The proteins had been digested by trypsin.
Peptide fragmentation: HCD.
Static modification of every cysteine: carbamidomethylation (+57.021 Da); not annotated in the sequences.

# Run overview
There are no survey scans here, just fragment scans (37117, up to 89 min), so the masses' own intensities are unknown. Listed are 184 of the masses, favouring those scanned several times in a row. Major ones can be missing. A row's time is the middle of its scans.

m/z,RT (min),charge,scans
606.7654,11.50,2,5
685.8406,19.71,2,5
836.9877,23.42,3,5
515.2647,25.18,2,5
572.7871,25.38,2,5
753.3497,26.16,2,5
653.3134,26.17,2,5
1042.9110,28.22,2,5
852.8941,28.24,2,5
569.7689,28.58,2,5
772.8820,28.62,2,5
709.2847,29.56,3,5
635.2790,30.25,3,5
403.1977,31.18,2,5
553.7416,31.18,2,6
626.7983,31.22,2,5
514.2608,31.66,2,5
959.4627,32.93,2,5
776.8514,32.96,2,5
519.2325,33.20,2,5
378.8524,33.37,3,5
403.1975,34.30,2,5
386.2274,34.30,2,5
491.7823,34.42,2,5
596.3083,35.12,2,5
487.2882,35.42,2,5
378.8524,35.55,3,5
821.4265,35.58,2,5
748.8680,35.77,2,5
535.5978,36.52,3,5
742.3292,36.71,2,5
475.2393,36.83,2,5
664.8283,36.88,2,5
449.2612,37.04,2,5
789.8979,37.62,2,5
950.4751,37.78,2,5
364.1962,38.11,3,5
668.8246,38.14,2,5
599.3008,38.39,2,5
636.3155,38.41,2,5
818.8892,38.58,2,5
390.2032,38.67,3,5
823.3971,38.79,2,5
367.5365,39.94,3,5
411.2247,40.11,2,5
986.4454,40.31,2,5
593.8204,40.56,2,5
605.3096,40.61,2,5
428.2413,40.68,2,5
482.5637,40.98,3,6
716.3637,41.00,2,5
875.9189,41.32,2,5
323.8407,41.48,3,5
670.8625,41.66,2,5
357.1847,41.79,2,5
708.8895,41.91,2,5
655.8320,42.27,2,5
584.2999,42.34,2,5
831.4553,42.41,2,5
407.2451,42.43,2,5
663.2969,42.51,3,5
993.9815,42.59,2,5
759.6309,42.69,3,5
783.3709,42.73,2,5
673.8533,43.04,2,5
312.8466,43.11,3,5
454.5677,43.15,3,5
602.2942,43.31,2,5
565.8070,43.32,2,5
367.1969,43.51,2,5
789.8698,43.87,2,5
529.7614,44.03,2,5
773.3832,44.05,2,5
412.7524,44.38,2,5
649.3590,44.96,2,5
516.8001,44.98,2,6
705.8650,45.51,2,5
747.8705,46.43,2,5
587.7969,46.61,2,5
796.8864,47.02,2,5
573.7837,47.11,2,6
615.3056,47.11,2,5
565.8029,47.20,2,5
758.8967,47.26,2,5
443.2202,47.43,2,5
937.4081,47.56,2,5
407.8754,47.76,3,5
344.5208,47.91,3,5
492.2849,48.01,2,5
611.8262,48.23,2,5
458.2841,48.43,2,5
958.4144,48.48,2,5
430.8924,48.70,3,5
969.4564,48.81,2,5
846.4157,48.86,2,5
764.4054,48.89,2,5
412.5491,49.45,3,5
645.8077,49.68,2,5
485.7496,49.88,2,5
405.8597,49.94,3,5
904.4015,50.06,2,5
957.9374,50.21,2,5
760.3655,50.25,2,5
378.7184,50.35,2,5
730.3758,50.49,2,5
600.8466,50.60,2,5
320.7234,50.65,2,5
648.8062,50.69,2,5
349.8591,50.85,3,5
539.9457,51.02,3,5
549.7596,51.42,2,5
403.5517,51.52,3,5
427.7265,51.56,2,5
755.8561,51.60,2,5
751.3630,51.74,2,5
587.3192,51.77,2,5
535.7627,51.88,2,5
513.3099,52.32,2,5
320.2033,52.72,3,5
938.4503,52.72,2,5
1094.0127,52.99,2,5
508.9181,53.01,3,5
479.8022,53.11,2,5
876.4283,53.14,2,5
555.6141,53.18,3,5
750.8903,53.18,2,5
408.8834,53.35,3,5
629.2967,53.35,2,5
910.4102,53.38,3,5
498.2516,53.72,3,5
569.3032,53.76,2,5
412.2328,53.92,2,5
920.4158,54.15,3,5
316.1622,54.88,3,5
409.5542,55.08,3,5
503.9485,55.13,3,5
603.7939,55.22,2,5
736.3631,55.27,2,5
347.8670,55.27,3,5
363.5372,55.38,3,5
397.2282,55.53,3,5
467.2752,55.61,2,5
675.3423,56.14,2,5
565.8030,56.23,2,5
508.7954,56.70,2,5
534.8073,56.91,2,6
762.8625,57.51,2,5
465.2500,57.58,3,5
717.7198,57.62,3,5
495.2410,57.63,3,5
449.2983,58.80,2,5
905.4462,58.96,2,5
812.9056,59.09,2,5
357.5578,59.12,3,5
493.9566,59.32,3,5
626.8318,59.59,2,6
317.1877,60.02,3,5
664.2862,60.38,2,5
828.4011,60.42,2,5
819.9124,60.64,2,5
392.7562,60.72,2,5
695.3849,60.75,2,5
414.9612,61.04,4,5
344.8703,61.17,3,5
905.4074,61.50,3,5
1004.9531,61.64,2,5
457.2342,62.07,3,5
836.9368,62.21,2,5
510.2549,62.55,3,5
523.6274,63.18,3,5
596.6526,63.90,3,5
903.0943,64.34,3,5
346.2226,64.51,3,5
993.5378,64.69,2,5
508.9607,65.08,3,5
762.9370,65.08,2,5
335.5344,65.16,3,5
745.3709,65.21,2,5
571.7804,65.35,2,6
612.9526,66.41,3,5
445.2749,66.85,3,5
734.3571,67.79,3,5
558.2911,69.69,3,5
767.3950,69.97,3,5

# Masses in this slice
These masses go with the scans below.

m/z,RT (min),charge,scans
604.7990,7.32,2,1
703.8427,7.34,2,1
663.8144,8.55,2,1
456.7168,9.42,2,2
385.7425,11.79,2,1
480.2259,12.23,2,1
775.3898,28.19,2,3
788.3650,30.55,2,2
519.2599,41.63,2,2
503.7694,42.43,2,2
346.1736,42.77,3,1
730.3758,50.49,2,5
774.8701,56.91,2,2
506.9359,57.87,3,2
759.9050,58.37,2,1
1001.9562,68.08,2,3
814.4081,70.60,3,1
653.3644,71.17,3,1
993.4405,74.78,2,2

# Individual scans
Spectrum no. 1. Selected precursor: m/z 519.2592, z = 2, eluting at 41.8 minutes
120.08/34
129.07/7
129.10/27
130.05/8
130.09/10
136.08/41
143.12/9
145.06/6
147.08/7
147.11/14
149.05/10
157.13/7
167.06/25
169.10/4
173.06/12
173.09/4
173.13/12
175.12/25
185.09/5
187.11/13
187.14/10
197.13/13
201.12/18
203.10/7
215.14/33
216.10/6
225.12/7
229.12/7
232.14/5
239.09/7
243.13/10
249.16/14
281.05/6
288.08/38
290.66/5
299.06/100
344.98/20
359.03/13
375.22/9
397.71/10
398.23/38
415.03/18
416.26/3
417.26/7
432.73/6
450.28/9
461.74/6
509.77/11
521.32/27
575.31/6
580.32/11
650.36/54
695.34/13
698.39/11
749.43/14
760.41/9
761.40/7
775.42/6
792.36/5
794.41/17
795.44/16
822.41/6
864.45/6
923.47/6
Best hit: DGDVEAFKR isolated at M+1 (confidence 99%)
Identified fragments:
175.12	y1
450.28	y3
521.32	y4
650.36	y5
749.43	y6
375.22	y6^2
864.45	y7
432.73	y7^2
173.06	b2
288.08	b3
145.06	a2
120.08	immonium F

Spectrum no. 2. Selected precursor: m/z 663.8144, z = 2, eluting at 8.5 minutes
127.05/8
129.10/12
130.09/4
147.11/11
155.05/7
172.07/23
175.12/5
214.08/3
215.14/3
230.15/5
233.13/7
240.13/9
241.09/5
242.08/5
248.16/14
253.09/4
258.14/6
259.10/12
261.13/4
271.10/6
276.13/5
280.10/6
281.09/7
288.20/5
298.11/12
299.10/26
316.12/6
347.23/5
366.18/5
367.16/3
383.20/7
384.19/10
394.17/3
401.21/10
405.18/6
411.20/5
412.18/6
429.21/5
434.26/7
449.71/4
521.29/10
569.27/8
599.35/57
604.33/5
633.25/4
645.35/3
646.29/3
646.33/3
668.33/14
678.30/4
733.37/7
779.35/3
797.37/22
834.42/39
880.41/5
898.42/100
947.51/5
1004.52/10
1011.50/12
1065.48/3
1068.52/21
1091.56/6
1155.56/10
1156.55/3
Best hit: GNSGITEM[Oxidation]SSVTK (confidence 99%)
Identified fragments:
147.11	y1
248.16	y2
347.23	y3
434.26	y4
521.29	y5
668.33	y6
797.37	y7
898.42	y8
449.71	y8^2
1011.50	y9
1068.52	y10
1155.56	y11
172.07	b2
259.10	b3
316.12	b4
429.21	b5
129.10	y1-H2O
130.09	y1-NH3
230.15	y2-H2O
604.33	y6-CH4SO
733.37	y7-CH4SO
779.35	y7-H2O
834.42	y8-CH4SO
880.41	y8-H2O
947.51	y9-CH4SO
1004.52	y10-CH4SO
1091.56	y11-CH4SO
569.27	y11-H2O^2
155.05	b2-NH3
241.09	b3-H2O
242.08	b3-NH3
298.11	b4-H2O
299.10	b4-NH3
411.20	b5-H2O
412.18	b5-NH3
401.21	a5
215.14	internal IT
240.13	internal SGI-H2O
258.14	internal SGI

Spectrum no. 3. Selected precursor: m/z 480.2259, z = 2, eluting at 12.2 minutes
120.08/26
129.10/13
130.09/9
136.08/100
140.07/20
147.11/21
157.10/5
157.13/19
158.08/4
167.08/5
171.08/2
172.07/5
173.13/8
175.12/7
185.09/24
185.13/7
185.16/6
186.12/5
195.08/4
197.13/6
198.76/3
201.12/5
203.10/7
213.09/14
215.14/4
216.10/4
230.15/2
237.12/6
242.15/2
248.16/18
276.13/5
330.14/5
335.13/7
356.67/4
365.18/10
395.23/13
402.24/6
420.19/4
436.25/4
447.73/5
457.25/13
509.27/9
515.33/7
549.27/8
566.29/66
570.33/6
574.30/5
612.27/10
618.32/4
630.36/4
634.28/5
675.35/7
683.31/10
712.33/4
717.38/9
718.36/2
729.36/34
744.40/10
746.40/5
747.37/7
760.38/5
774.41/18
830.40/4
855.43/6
Best hit: ETYGNFTK (confidence 99%)
Identified fragments:
147.11	y1
248.16	y2
395.23	y3
509.27	y4
566.29	y5
729.36	y6
365.18	y6^2
830.40	y7
129.10	y1-H2O
130.09	y1-NH3
230.15	y2-H2O
549.27	y5-NH3
712.33	y6-NH3
356.67	y6-NH3^2
213.09	b2-H2O
203.10	a2
172.07	internal GN
335.13	internal YGN
420.19	internal GNFT
120.08	immonium F
136.08	immonium Y

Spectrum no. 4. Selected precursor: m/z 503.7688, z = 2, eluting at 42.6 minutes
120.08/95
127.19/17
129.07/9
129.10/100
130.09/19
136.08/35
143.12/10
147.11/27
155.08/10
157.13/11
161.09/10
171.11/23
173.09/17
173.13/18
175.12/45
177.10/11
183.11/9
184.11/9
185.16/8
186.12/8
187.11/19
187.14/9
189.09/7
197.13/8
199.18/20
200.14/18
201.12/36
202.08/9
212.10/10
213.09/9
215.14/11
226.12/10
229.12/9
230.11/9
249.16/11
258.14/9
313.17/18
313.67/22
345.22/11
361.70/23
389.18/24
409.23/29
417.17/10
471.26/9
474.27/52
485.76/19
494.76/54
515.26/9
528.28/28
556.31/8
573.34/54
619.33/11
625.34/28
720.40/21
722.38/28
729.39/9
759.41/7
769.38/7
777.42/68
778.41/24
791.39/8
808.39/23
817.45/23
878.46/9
Best hit: QTGFVEVAR (confidence 99%)
Identified fragments:
175.12	y1
345.22	y3
474.27	y4
573.34	y5
720.40	y6
777.42	y7
878.46	y8
230.11	b2
556.31	y5-NH3
759.41	y7-H2O
212.10	b2-H2O
213.09	b2-NH3
417.17	b4-NH3
515.26	b5-H2O
494.76	prec-H2O^2
120.08	immonium F

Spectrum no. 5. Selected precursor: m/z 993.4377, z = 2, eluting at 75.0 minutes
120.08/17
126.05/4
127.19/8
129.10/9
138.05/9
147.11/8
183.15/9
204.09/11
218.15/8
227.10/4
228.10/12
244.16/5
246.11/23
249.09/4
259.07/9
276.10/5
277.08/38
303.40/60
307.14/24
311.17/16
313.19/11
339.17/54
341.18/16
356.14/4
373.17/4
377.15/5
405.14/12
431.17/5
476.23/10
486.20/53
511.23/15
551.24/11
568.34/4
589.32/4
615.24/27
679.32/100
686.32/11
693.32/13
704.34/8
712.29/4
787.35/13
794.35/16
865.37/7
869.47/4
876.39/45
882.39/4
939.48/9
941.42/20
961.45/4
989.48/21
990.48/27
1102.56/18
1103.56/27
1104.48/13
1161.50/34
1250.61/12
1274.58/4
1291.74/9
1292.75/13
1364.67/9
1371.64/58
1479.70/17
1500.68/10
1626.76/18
Best hit: [Gln->pyro-Glu]-QVGAM[Oxidation]EPLGYFDPAGFCK (confidence 99%)
Identified fragments:
147.11	y1
307.14	y2
511.23	y4
679.32	y6
794.35	y7
941.42	y8
1104.48	y9
1161.50	y10
1274.58	y11
1371.64	y12
686.32	y12^2
1500.68	y13
339.17	b4
486.20	b5
615.24	b6
712.29	b7
882.39	b9
129.10	y1-H2O
551.24	b6-CH4SO
865.37	b9-NH3
311.17	a4
227.10	internal EP
259.07	internal M[Oxidation]E-H2O
276.10	internal GAM[Oxidation]
277.08	internal M[Oxidation]E
405.14	internal GAM[Oxidation]E
693.32	internal PLGYFD
120.08	immonium F

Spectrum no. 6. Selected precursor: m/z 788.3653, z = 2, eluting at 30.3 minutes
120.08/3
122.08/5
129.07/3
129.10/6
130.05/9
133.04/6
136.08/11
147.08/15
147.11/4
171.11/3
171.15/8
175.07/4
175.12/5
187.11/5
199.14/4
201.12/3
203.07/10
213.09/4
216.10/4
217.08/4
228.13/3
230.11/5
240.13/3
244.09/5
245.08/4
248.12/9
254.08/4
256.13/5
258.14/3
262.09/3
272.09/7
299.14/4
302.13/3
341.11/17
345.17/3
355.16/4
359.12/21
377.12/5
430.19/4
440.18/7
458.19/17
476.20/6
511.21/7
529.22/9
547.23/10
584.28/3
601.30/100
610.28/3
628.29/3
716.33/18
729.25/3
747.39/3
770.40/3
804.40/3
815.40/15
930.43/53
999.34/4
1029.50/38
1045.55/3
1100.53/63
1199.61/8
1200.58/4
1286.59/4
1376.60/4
Best hit: DSSSVAVDVDPQSNR (confidence 99%)
Identified fragments:
175.12	y1
601.30	y5
716.33	y6
815.40	y7
930.43	y8
1029.50	y9
1100.53	y10
1199.61	y11
203.07	b2
476.20	b5
547.23	b6
584.28	y5-NH3
272.09	b3-H2O
359.12	b4-H2O
458.19	b5-H2O
529.22	b6-H2O
628.29	b7-H2O
175.07	a2
171.11	internal VA
187.11	internal SV
213.09	internal DP
216.10	internal QS
240.13	internal SVA-H2O
258.14	internal SVA
345.17	internal SSVA

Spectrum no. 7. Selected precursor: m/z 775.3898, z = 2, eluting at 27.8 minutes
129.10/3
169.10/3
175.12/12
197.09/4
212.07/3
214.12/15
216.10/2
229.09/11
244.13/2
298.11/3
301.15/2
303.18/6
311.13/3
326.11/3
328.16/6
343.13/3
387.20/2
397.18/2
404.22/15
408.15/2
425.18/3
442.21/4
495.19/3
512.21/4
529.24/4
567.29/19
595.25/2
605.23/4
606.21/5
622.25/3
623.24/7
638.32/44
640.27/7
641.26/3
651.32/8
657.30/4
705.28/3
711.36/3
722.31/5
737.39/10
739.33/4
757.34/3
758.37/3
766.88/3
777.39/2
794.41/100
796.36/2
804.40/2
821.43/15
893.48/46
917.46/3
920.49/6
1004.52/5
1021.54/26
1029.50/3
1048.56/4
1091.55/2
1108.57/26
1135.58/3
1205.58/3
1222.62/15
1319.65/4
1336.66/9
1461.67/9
Best hit: VNNNSQVGVAYTQR (confidence 99%)
Identified fragments:
175.12	y1
303.18	y2
404.22	y3
567.29	y4
638.32	y5
737.39	y6
794.41	y7
893.48	y8
1021.54	y9
1108.57	y10
1222.62	y11
1336.66	y12
214.12	b2
328.16	b3
442.21	b4
529.24	b5
387.20	y3-NH3
777.39	y7-NH3
1004.52	y9-NH3
1091.55	y10-NH3
1205.58	y11-NH3
197.09	b2-NH3
311.13	b3-NH3
425.18	b4-NH3
512.21	b5-NH3
640.27	b6-NH3
739.33	b7-NH3
796.36	b8-NH3
766.88	prec-NH3^2
216.10	internal SQ
229.09	internal NN
343.13	internal NNN

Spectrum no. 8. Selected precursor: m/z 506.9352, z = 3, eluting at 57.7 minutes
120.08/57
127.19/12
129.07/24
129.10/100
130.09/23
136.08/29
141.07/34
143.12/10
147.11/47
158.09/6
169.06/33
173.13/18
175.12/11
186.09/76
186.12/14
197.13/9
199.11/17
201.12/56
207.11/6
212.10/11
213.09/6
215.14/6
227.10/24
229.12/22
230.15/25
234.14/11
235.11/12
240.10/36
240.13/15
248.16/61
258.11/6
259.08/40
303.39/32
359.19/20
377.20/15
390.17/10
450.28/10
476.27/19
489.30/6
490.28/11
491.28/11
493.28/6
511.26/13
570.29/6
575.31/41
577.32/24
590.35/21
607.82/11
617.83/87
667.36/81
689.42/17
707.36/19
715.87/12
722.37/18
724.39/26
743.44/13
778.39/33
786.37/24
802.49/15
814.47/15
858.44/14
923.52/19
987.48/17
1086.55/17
Best hit: ANVGRPAEFTVETK (confidence 99%)
Identified fragments:
147.11	y1
248.16	y2
377.20	y3
476.27	y4
577.32	y5
724.39	y6
511.26	y9^2
617.83	y11^2
667.36	y12^2
186.09	b2
129.10	y1-H2O
130.09	y1-NH3
230.15	y2-H2O
359.19	y3-H2O
707.36	y6-NH3
715.87	y13-NH3^2
169.06	b2-NH3
778.39	b8-NH3
158.09	a2
173.13	internal TV-CO
201.12	internal TV
229.12	internal VE
120.08	immonium F

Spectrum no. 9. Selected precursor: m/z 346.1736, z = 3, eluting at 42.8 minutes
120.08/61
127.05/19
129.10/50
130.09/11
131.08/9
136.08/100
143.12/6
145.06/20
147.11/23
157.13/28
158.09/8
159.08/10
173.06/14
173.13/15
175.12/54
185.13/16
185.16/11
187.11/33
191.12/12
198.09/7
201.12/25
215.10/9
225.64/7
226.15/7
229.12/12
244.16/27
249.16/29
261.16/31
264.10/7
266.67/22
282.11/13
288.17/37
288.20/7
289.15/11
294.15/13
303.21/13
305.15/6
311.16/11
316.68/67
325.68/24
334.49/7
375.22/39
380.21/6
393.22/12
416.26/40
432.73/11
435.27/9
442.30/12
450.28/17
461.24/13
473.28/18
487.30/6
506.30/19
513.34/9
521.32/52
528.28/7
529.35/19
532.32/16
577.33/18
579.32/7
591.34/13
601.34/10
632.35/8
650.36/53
Best hit: DGDVEAFKR (confidence 99%)
Identified fragments:
175.12	y1
303.21	y2
450.28	y3
225.64	y3^2
521.32	y4
261.16	y4^2
650.36	y5
325.68	y5^2
375.22	y6^2
432.73	y7^2
461.24	y8^2
173.06	b2
158.09	y1-NH3
632.35	y5-H2O
316.68	y5-H2O^2
145.06	a2
120.08	immonium F

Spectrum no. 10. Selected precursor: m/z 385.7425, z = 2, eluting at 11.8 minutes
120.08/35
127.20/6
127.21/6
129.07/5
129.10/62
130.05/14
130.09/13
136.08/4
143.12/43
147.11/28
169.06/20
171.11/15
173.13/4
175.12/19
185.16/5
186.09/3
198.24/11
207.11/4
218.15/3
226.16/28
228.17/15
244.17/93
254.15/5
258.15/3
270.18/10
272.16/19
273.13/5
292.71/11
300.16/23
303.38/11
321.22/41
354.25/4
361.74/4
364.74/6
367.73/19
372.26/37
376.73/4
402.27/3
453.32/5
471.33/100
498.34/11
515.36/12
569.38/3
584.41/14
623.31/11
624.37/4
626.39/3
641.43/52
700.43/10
Best hit: [Acetyl]-SGLVKPK (confidence 99%)
Identified fragments:
147.11	y1
244.17	y2
372.26	y3
471.33	y4
584.41	y5
292.71	y5^2
641.43	y6
321.22	y6^2
130.05	b1
300.16	b3
624.37	b6
129.10	y1-H2O
130.09	y1-NH3
226.16	y2-H2O
354.25	y3-H2O
453.32	y4-H2O
169.06	b2-H2O
272.16	a3
376.73	prec-H2O^2
143.12	internal GL-CO
171.11	internal GL
228.17	internal VK
270.18	internal GLV

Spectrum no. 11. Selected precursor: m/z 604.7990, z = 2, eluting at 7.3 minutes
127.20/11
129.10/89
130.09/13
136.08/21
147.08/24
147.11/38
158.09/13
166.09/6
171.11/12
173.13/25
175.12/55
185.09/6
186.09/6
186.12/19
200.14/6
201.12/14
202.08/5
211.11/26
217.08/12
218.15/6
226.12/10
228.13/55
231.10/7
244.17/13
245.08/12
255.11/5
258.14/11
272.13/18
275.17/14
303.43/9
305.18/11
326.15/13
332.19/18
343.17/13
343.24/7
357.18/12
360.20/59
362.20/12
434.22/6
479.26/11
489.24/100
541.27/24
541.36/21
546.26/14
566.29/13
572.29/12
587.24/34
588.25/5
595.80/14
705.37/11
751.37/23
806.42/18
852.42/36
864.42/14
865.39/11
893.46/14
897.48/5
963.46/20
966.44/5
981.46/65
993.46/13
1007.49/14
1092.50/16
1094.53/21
Best hit: VQETGQSFGKQ (confidence 99%)
Identified fragments:
147.08	y1
275.17	y2
332.19	y3
479.26	y4
566.29	y5
751.37	y7
852.42	y8
981.46	y9
228.13	b2
357.18	b3
258.14	y2-NH3
963.46	y9-H2O
1092.50	y10-NH3
546.26	y10-H2O^2
211.11	b2-NH3
200.14	a2

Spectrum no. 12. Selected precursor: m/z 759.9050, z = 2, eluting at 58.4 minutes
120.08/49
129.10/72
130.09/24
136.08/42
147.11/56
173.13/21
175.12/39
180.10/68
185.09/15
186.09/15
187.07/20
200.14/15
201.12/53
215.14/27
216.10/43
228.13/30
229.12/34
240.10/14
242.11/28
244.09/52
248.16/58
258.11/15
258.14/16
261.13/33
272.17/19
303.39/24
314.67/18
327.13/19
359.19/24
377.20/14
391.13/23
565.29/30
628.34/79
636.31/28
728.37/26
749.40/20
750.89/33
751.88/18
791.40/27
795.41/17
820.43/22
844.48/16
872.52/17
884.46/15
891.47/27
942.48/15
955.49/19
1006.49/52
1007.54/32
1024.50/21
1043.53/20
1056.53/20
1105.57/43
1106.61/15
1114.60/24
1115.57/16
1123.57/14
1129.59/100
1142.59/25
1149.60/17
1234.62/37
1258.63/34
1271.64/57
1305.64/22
The same neutral mass as scan 8, in a different charge state. Shared peaks include that scan's b2, y1, y2 and y3.
Best hit: ANVGRPAEFTVETK (confidence 90%)
Identified fragments:
147.11	y1
248.16	y2
377.20	y3
186.09	b2
795.41	b8
942.48	b9
1043.53	b10
1142.59	b11
1271.64	b12
129.10	y1-H2O
130.09	y1-NH3
359.19	y3-H2O
1114.60	a11
750.89	prec-H2O^2
120.08	immonium F

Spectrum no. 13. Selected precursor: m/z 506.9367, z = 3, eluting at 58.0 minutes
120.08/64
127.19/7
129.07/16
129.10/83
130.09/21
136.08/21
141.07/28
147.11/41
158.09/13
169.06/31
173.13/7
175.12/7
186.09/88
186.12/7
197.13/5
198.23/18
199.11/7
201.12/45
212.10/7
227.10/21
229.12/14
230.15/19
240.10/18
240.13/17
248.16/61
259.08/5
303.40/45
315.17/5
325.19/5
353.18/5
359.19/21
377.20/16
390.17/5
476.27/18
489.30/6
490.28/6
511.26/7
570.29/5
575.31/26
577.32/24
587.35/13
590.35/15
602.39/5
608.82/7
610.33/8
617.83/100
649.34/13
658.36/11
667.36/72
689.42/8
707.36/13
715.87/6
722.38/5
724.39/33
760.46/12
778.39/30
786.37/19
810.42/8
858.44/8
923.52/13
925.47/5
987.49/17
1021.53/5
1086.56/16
Same precursor as scan 8 and at about the same time. Shared peaks include that scan's y2, y3, y4, y5, y6, y9^2, y11^2 and y12^2.
Best hit: ANVGRPAEFTVETK (confidence 99%)
Identified fragments:
147.11	y1
248.16	y2
377.20	y3
476.27	y4
577.32	y5
724.39	y6
1021.53	y9
511.26	y9^2
617.83	y11^2
667.36	y12^2
186.09	b2
129.10	y1-H2O
130.09	y1-NH3
230.15	y2-H2O
359.19	y3-H2O
707.36	y6-NH3
608.82	y11-H2O^2
658.36	y12-H2O^2
715.87	y13-NH3^2
169.06	b2-NH3
649.34	b7-NH3
778.39	b8-NH3
158.09	a2
173.13	internal TV-CO
201.12	internal TV
229.12	internal VE
120.08	immonium F

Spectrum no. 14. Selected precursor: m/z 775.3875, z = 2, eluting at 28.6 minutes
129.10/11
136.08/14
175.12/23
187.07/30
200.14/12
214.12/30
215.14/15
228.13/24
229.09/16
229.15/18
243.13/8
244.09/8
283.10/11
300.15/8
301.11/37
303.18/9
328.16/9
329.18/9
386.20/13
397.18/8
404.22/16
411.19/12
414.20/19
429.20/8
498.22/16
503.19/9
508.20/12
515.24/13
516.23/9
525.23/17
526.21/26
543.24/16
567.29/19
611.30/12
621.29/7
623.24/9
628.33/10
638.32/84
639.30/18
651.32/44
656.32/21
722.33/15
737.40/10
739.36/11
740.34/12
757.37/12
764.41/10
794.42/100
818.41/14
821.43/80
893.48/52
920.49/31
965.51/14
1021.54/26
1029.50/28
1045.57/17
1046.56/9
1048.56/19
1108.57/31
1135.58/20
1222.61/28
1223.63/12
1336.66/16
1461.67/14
The same precursor as scan 7. The peaks in common include that scan's y5, y6, y7, y8, y9, y10, y11 and y12.
Best hit: VNNNSQVGVAYTQR (confidence 99%)
Identified fragments:
175.12	y1
303.18	y2
404.22	y3
567.29	y4
638.32	y5
737.40	y6
794.42	y7
893.48	y8
1021.54	y9
1108.57	y10
1222.61	y11
1336.66	y12
214.12	b2
328.16	b3
621.29	y5-NH3
228.13	internal GVA
136.08	immonium Y

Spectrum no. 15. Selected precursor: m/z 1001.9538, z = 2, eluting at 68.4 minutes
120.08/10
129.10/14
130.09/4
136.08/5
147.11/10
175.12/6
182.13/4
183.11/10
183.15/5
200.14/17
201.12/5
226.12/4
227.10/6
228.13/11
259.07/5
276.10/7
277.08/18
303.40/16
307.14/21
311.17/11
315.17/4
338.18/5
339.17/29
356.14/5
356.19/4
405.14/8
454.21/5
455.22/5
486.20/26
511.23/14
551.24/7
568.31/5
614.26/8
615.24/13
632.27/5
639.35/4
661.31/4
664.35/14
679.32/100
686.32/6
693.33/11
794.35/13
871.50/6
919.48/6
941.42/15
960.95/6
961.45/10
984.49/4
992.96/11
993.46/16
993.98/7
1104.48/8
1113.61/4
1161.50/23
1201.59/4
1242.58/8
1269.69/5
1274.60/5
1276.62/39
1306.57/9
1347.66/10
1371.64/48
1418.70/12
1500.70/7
Against scan 5, this peptide measures about 17.03 Da heavier. Shared peaks include that scan's y4, y6, y7, y8, y9, y10, y12 and y12^2. Moved by the same mass: scan 5's b4 to 356.19, b6 to 632.27.
Best hit: QVGAM[Oxidation]EPLGYFDPAGFCK (confidence 99%)
Identified fragments:
147.11	y1
307.14	y2
454.21	y3
511.23	y4
679.32	y6
794.35	y7
941.42	y8
1104.48	y9
1161.50	y10
1371.64	y12
686.32	y12^2
228.13	b2
356.19	b4
632.27	b6
129.10	y1-H2O
130.09	y1-NH3
338.18	b4-H2O
339.17	b4-NH3
486.20	b5-NH3
614.26	b6-H2O
615.24	b6-NH3
1306.57	b12-H2O
200.14	a2
992.96	prec-H2O^2
226.12	internal PAG
227.10	internal EP
259.07	internal M[Oxidation]E-H2O
276.10	internal GAM[Oxidation]
277.08	internal M[Oxidation]E
405.14	internal GAM[Oxidation]E
693.33	internal PLGYFD
120.08	immonium F
136.08	immonium Y
993.46	prec-H2O^2+i

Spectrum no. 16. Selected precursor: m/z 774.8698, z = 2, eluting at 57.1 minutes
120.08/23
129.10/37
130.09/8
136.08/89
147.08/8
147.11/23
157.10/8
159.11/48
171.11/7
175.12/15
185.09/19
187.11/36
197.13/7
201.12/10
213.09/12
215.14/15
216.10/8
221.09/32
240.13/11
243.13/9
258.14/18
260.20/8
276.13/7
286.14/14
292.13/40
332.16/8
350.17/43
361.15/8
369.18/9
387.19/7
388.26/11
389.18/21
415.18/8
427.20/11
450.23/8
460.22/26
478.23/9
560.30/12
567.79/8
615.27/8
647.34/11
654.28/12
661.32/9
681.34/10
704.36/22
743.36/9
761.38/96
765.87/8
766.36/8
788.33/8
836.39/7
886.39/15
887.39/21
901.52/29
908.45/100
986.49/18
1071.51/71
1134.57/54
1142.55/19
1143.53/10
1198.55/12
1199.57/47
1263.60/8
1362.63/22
Best hit: SVYGAYFGGSGDQLK (confidence 99%)
Identified fragments:
147.11	y1
260.20	y2
388.26	y3
560.30	y5
647.34	y6
704.36	y7
761.38	y8
908.45	y9
1071.51	y10
1142.55	y11
1199.57	y12
1362.63	y13
187.11	b2
350.17	b3
478.23	b5
129.10	y1-H2O
130.09	y1-NH3
743.36	y8-H2O
332.16	b3-H2O
389.18	b4-H2O
460.22	b5-H2O
159.11	a2
450.23	a5
765.87	prec-H2O^2
766.36	prec-NH3^2
221.09	internal YG
292.13	internal YGA
120.08	immonium F
136.08	immonium Y

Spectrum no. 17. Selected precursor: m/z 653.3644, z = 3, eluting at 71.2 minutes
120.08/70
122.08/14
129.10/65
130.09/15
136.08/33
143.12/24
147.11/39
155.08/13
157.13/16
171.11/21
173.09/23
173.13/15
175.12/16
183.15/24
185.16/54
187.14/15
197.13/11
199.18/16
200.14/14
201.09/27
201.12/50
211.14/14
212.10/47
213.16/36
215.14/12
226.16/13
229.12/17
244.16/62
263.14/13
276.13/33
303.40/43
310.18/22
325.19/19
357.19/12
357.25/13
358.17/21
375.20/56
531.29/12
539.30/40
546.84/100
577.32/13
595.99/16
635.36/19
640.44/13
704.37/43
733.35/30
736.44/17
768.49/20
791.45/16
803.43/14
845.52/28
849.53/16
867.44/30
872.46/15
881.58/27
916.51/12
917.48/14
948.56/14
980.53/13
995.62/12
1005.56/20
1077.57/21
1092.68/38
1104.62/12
Best hit: not identified

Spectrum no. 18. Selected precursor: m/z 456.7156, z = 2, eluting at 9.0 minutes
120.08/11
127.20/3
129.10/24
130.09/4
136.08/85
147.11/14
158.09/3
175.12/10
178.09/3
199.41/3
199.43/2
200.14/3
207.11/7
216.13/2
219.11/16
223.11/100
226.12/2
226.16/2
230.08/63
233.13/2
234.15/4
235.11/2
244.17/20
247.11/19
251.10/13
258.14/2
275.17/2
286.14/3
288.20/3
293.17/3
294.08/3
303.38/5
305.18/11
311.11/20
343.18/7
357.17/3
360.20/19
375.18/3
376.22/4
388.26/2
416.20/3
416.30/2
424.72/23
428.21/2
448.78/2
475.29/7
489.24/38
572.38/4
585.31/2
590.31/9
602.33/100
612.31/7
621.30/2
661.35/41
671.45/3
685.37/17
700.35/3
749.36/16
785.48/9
Best hit: YM[Oxidation]IEANR (confidence 99%)
Identified fragments:
175.12	y1
360.20	y3
489.24	y4
602.33	y5
749.36	y6
375.18	y6^2
311.11	b2
158.09	y1-NH3
247.11	b2-CH4SO
424.72	prec-CH4SO^2
428.21	internal IEAN
136.08	immonium Y

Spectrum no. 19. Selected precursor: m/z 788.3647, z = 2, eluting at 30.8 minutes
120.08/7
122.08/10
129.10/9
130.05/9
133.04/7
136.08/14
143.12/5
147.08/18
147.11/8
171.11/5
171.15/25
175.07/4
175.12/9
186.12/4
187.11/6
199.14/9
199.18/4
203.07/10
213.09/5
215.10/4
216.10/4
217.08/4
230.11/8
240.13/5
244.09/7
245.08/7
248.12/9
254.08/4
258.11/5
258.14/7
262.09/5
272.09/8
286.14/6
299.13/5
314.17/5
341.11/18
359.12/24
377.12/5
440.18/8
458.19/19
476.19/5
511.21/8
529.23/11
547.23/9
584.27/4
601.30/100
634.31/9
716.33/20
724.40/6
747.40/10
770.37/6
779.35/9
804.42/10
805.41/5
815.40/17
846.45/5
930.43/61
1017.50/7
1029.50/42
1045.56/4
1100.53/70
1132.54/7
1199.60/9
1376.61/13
The same precursor as scan 6 and at about the same time. The peaks in common include that scan's y1, y5, y6, y7, y8, y9, y10 and y11.
Best hit: DSSSVAVDVDPQSNR (confidence 99%)
Identified fragments:
175.12	y1
601.30	y5
716.33	y6
815.40	y7
930.43	y8
1029.50	y9
1100.53	y10
1199.60	y11
203.07	b2
476.19	b5
547.23	b6
584.27	y5-NH3
272.09	b3-H2O
359.12	b4-H2O
458.19	b5-H2O
529.23	b6-H2O
175.07	a2
143.12	internal VA-CO
171.11	internal VA
187.11	internal SV
213.09	internal DP
215.10	internal VD
216.10	internal QS
240.13	internal SVA-H2O
258.14	internal SVA
286.14	internal AVD
314.17	internal VDV

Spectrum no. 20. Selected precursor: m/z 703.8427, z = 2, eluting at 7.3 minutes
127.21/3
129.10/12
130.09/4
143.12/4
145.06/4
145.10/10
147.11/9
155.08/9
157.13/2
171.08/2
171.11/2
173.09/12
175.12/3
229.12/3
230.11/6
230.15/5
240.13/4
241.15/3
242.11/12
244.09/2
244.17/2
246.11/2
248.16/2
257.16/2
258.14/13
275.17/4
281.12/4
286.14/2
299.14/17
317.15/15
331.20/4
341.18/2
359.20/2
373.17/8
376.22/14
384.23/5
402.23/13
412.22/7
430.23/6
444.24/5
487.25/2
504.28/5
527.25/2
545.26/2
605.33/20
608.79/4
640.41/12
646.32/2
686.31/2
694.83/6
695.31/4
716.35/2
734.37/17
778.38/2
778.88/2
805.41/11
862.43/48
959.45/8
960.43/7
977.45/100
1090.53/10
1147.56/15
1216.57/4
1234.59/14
Best hit: ATSGIN[Deamidated]GAETQTQK (confidence 99%)
Identified fragments:
147.11	y1
275.17	y2
376.22	y3
504.28	y4
605.33	y5
734.37	y6
805.41	y7
862.43	y8
977.45	y9
1090.53	y10
1147.56	y11
1234.59	y12
173.09	b2
317.15	b4
430.23	b5
129.10	y1-H2O
130.09	y1-NH3
257.16	y2-H2O
258.14	y2-NH3
359.20	y3-NH3
487.25	y4-NH3
716.35	y6-H2O
959.45	y9-H2O
960.43	y9-NH3
1216.57	y12-H2O
608.79	y12-H2O^2
155.08	b2-H2O
242.11	b3-H2O
299.14	b4-H2O
412.22	b5-H2O
527.25	b6-H2O
145.10	a2
402.23	a5
143.12	internal GI-CO
145.06	internal SG
171.11	internal GI
229.12	internal IN[Deamidated]
230.11	internal TQ
244.09	internal N[Deamidated]GA
246.11	internal TSG
286.14	internal GIN[Deamidated]
373.17	internal SGIN[Deamidated]

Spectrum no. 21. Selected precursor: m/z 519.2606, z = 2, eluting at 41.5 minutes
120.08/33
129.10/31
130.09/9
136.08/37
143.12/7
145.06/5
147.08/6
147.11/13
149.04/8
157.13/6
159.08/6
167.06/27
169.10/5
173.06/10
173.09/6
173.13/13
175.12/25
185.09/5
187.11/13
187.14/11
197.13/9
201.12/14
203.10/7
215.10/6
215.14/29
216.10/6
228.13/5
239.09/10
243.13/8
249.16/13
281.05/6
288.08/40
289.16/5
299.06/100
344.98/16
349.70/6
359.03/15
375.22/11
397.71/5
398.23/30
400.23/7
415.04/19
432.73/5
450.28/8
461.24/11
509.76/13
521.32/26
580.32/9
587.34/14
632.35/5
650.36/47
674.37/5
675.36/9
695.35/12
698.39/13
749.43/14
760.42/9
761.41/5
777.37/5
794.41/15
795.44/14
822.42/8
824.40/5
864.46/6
Best hit: DGDVEAFKR isolated at M+1 (confidence 99%)
Identified fragments:
175.12	y1
450.28	y3
521.32	y4
650.36	y5
749.43	y6
375.22	y6^2
864.46	y7
432.73	y7^2
461.24	y8^2
173.06	b2
288.08	b3
632.35	y5-H2O
145.06	a2
120.08	immonium F

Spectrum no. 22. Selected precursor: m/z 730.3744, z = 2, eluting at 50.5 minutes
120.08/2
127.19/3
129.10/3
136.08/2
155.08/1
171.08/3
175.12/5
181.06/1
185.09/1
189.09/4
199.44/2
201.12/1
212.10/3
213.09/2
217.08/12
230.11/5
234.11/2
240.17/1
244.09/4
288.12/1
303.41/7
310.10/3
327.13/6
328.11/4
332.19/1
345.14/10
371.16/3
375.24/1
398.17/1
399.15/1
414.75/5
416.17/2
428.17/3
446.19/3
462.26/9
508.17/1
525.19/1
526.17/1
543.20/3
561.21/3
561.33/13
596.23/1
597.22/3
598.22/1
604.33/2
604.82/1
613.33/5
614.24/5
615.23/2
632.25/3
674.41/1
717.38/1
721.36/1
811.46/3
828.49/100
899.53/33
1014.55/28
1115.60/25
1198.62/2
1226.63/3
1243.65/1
Best hit: TDQTDAPGIVSSLR (confidence 99%)
Identified fragments:
175.12	y1
375.24	y3
462.26	y4
561.33	y5
674.41	y6
828.49	y8
414.75	y8^2
899.53	y9
1014.55	y10
1115.60	y11
1243.65	y12
217.08	b2
345.14	b3
446.19	b4
561.21	b5
632.25	b6
811.46	y8-NH3
1226.63	y12-NH3
613.33	y12-H2O^2
327.13	b3-H2O
328.11	b3-NH3
428.17	b4-H2O
543.20	b5-H2O
614.24	b6-H2O
189.09	a2
721.36	prec-H2O^2
155.08	internal PG
201.12	internal SL
212.10	internal QT-H2O
230.11	internal QT
244.09	internal DQ
288.12	internal TDA
416.17	internal QTDA

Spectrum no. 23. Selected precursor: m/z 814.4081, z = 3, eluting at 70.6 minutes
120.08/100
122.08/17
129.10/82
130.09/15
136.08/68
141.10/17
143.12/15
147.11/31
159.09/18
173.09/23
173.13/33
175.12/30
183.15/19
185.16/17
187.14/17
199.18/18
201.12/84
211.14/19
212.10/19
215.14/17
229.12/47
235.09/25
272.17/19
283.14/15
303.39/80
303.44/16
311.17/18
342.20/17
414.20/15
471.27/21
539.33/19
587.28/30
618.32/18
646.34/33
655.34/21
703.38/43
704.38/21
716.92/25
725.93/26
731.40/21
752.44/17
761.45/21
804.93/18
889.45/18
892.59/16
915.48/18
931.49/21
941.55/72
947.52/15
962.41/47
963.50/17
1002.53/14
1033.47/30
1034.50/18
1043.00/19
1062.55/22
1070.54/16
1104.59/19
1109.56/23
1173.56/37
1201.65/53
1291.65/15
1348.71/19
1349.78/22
Best hit: DIQGYSGLSGDFPYPIIADEKR (confidence 99%)
Identified fragments:
175.12	y1
618.32	y5
731.40	y6
941.55	y8
471.27	y8^2
1104.59	y9
1201.65	y10
1348.71	y11
889.45	y16^2
1043.00	y19^2
229.12	b2
414.20	b4
1034.50	y19-NH3^2
201.12	a2
120.08	immonium F
136.08	immonium Y

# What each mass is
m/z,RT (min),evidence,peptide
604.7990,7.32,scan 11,VQETGQSFGKQ
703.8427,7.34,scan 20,ATSGIN[Deamidated]GAETQTQK
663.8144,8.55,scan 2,GNSGITEM[Oxidation]SSVTK
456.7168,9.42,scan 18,YM[Oxidation]IEANR
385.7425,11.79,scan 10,[Acetyl]-SGLVKPK
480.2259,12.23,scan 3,ETYGNFTK
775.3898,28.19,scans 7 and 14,VNNNSQVGVAYTQR
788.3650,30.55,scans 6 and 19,DSSSVAVDVDPQSNR
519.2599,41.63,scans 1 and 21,DGDVEAFKR isolated at M+1
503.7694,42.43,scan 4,QTGFVEVAR
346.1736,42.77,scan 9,DGDVEAFKR
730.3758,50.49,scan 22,TDQTDAPGIVSSLR
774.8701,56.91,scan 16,SVYGAYFGGSGDQLK
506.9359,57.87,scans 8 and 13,ANVGRPAEFTVETK
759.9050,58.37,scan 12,ANVGRPAEFTVETK
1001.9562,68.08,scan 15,QVGAM[Oxidation]EPLGYFDPAGFCK
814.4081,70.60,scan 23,DIQGYSGLSGDFPYPIIADEKR
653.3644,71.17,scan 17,unlabelled
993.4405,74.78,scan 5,[Gln->pyro-Glu]-QVGAM[Oxidation]EPLGYFDPAGFCK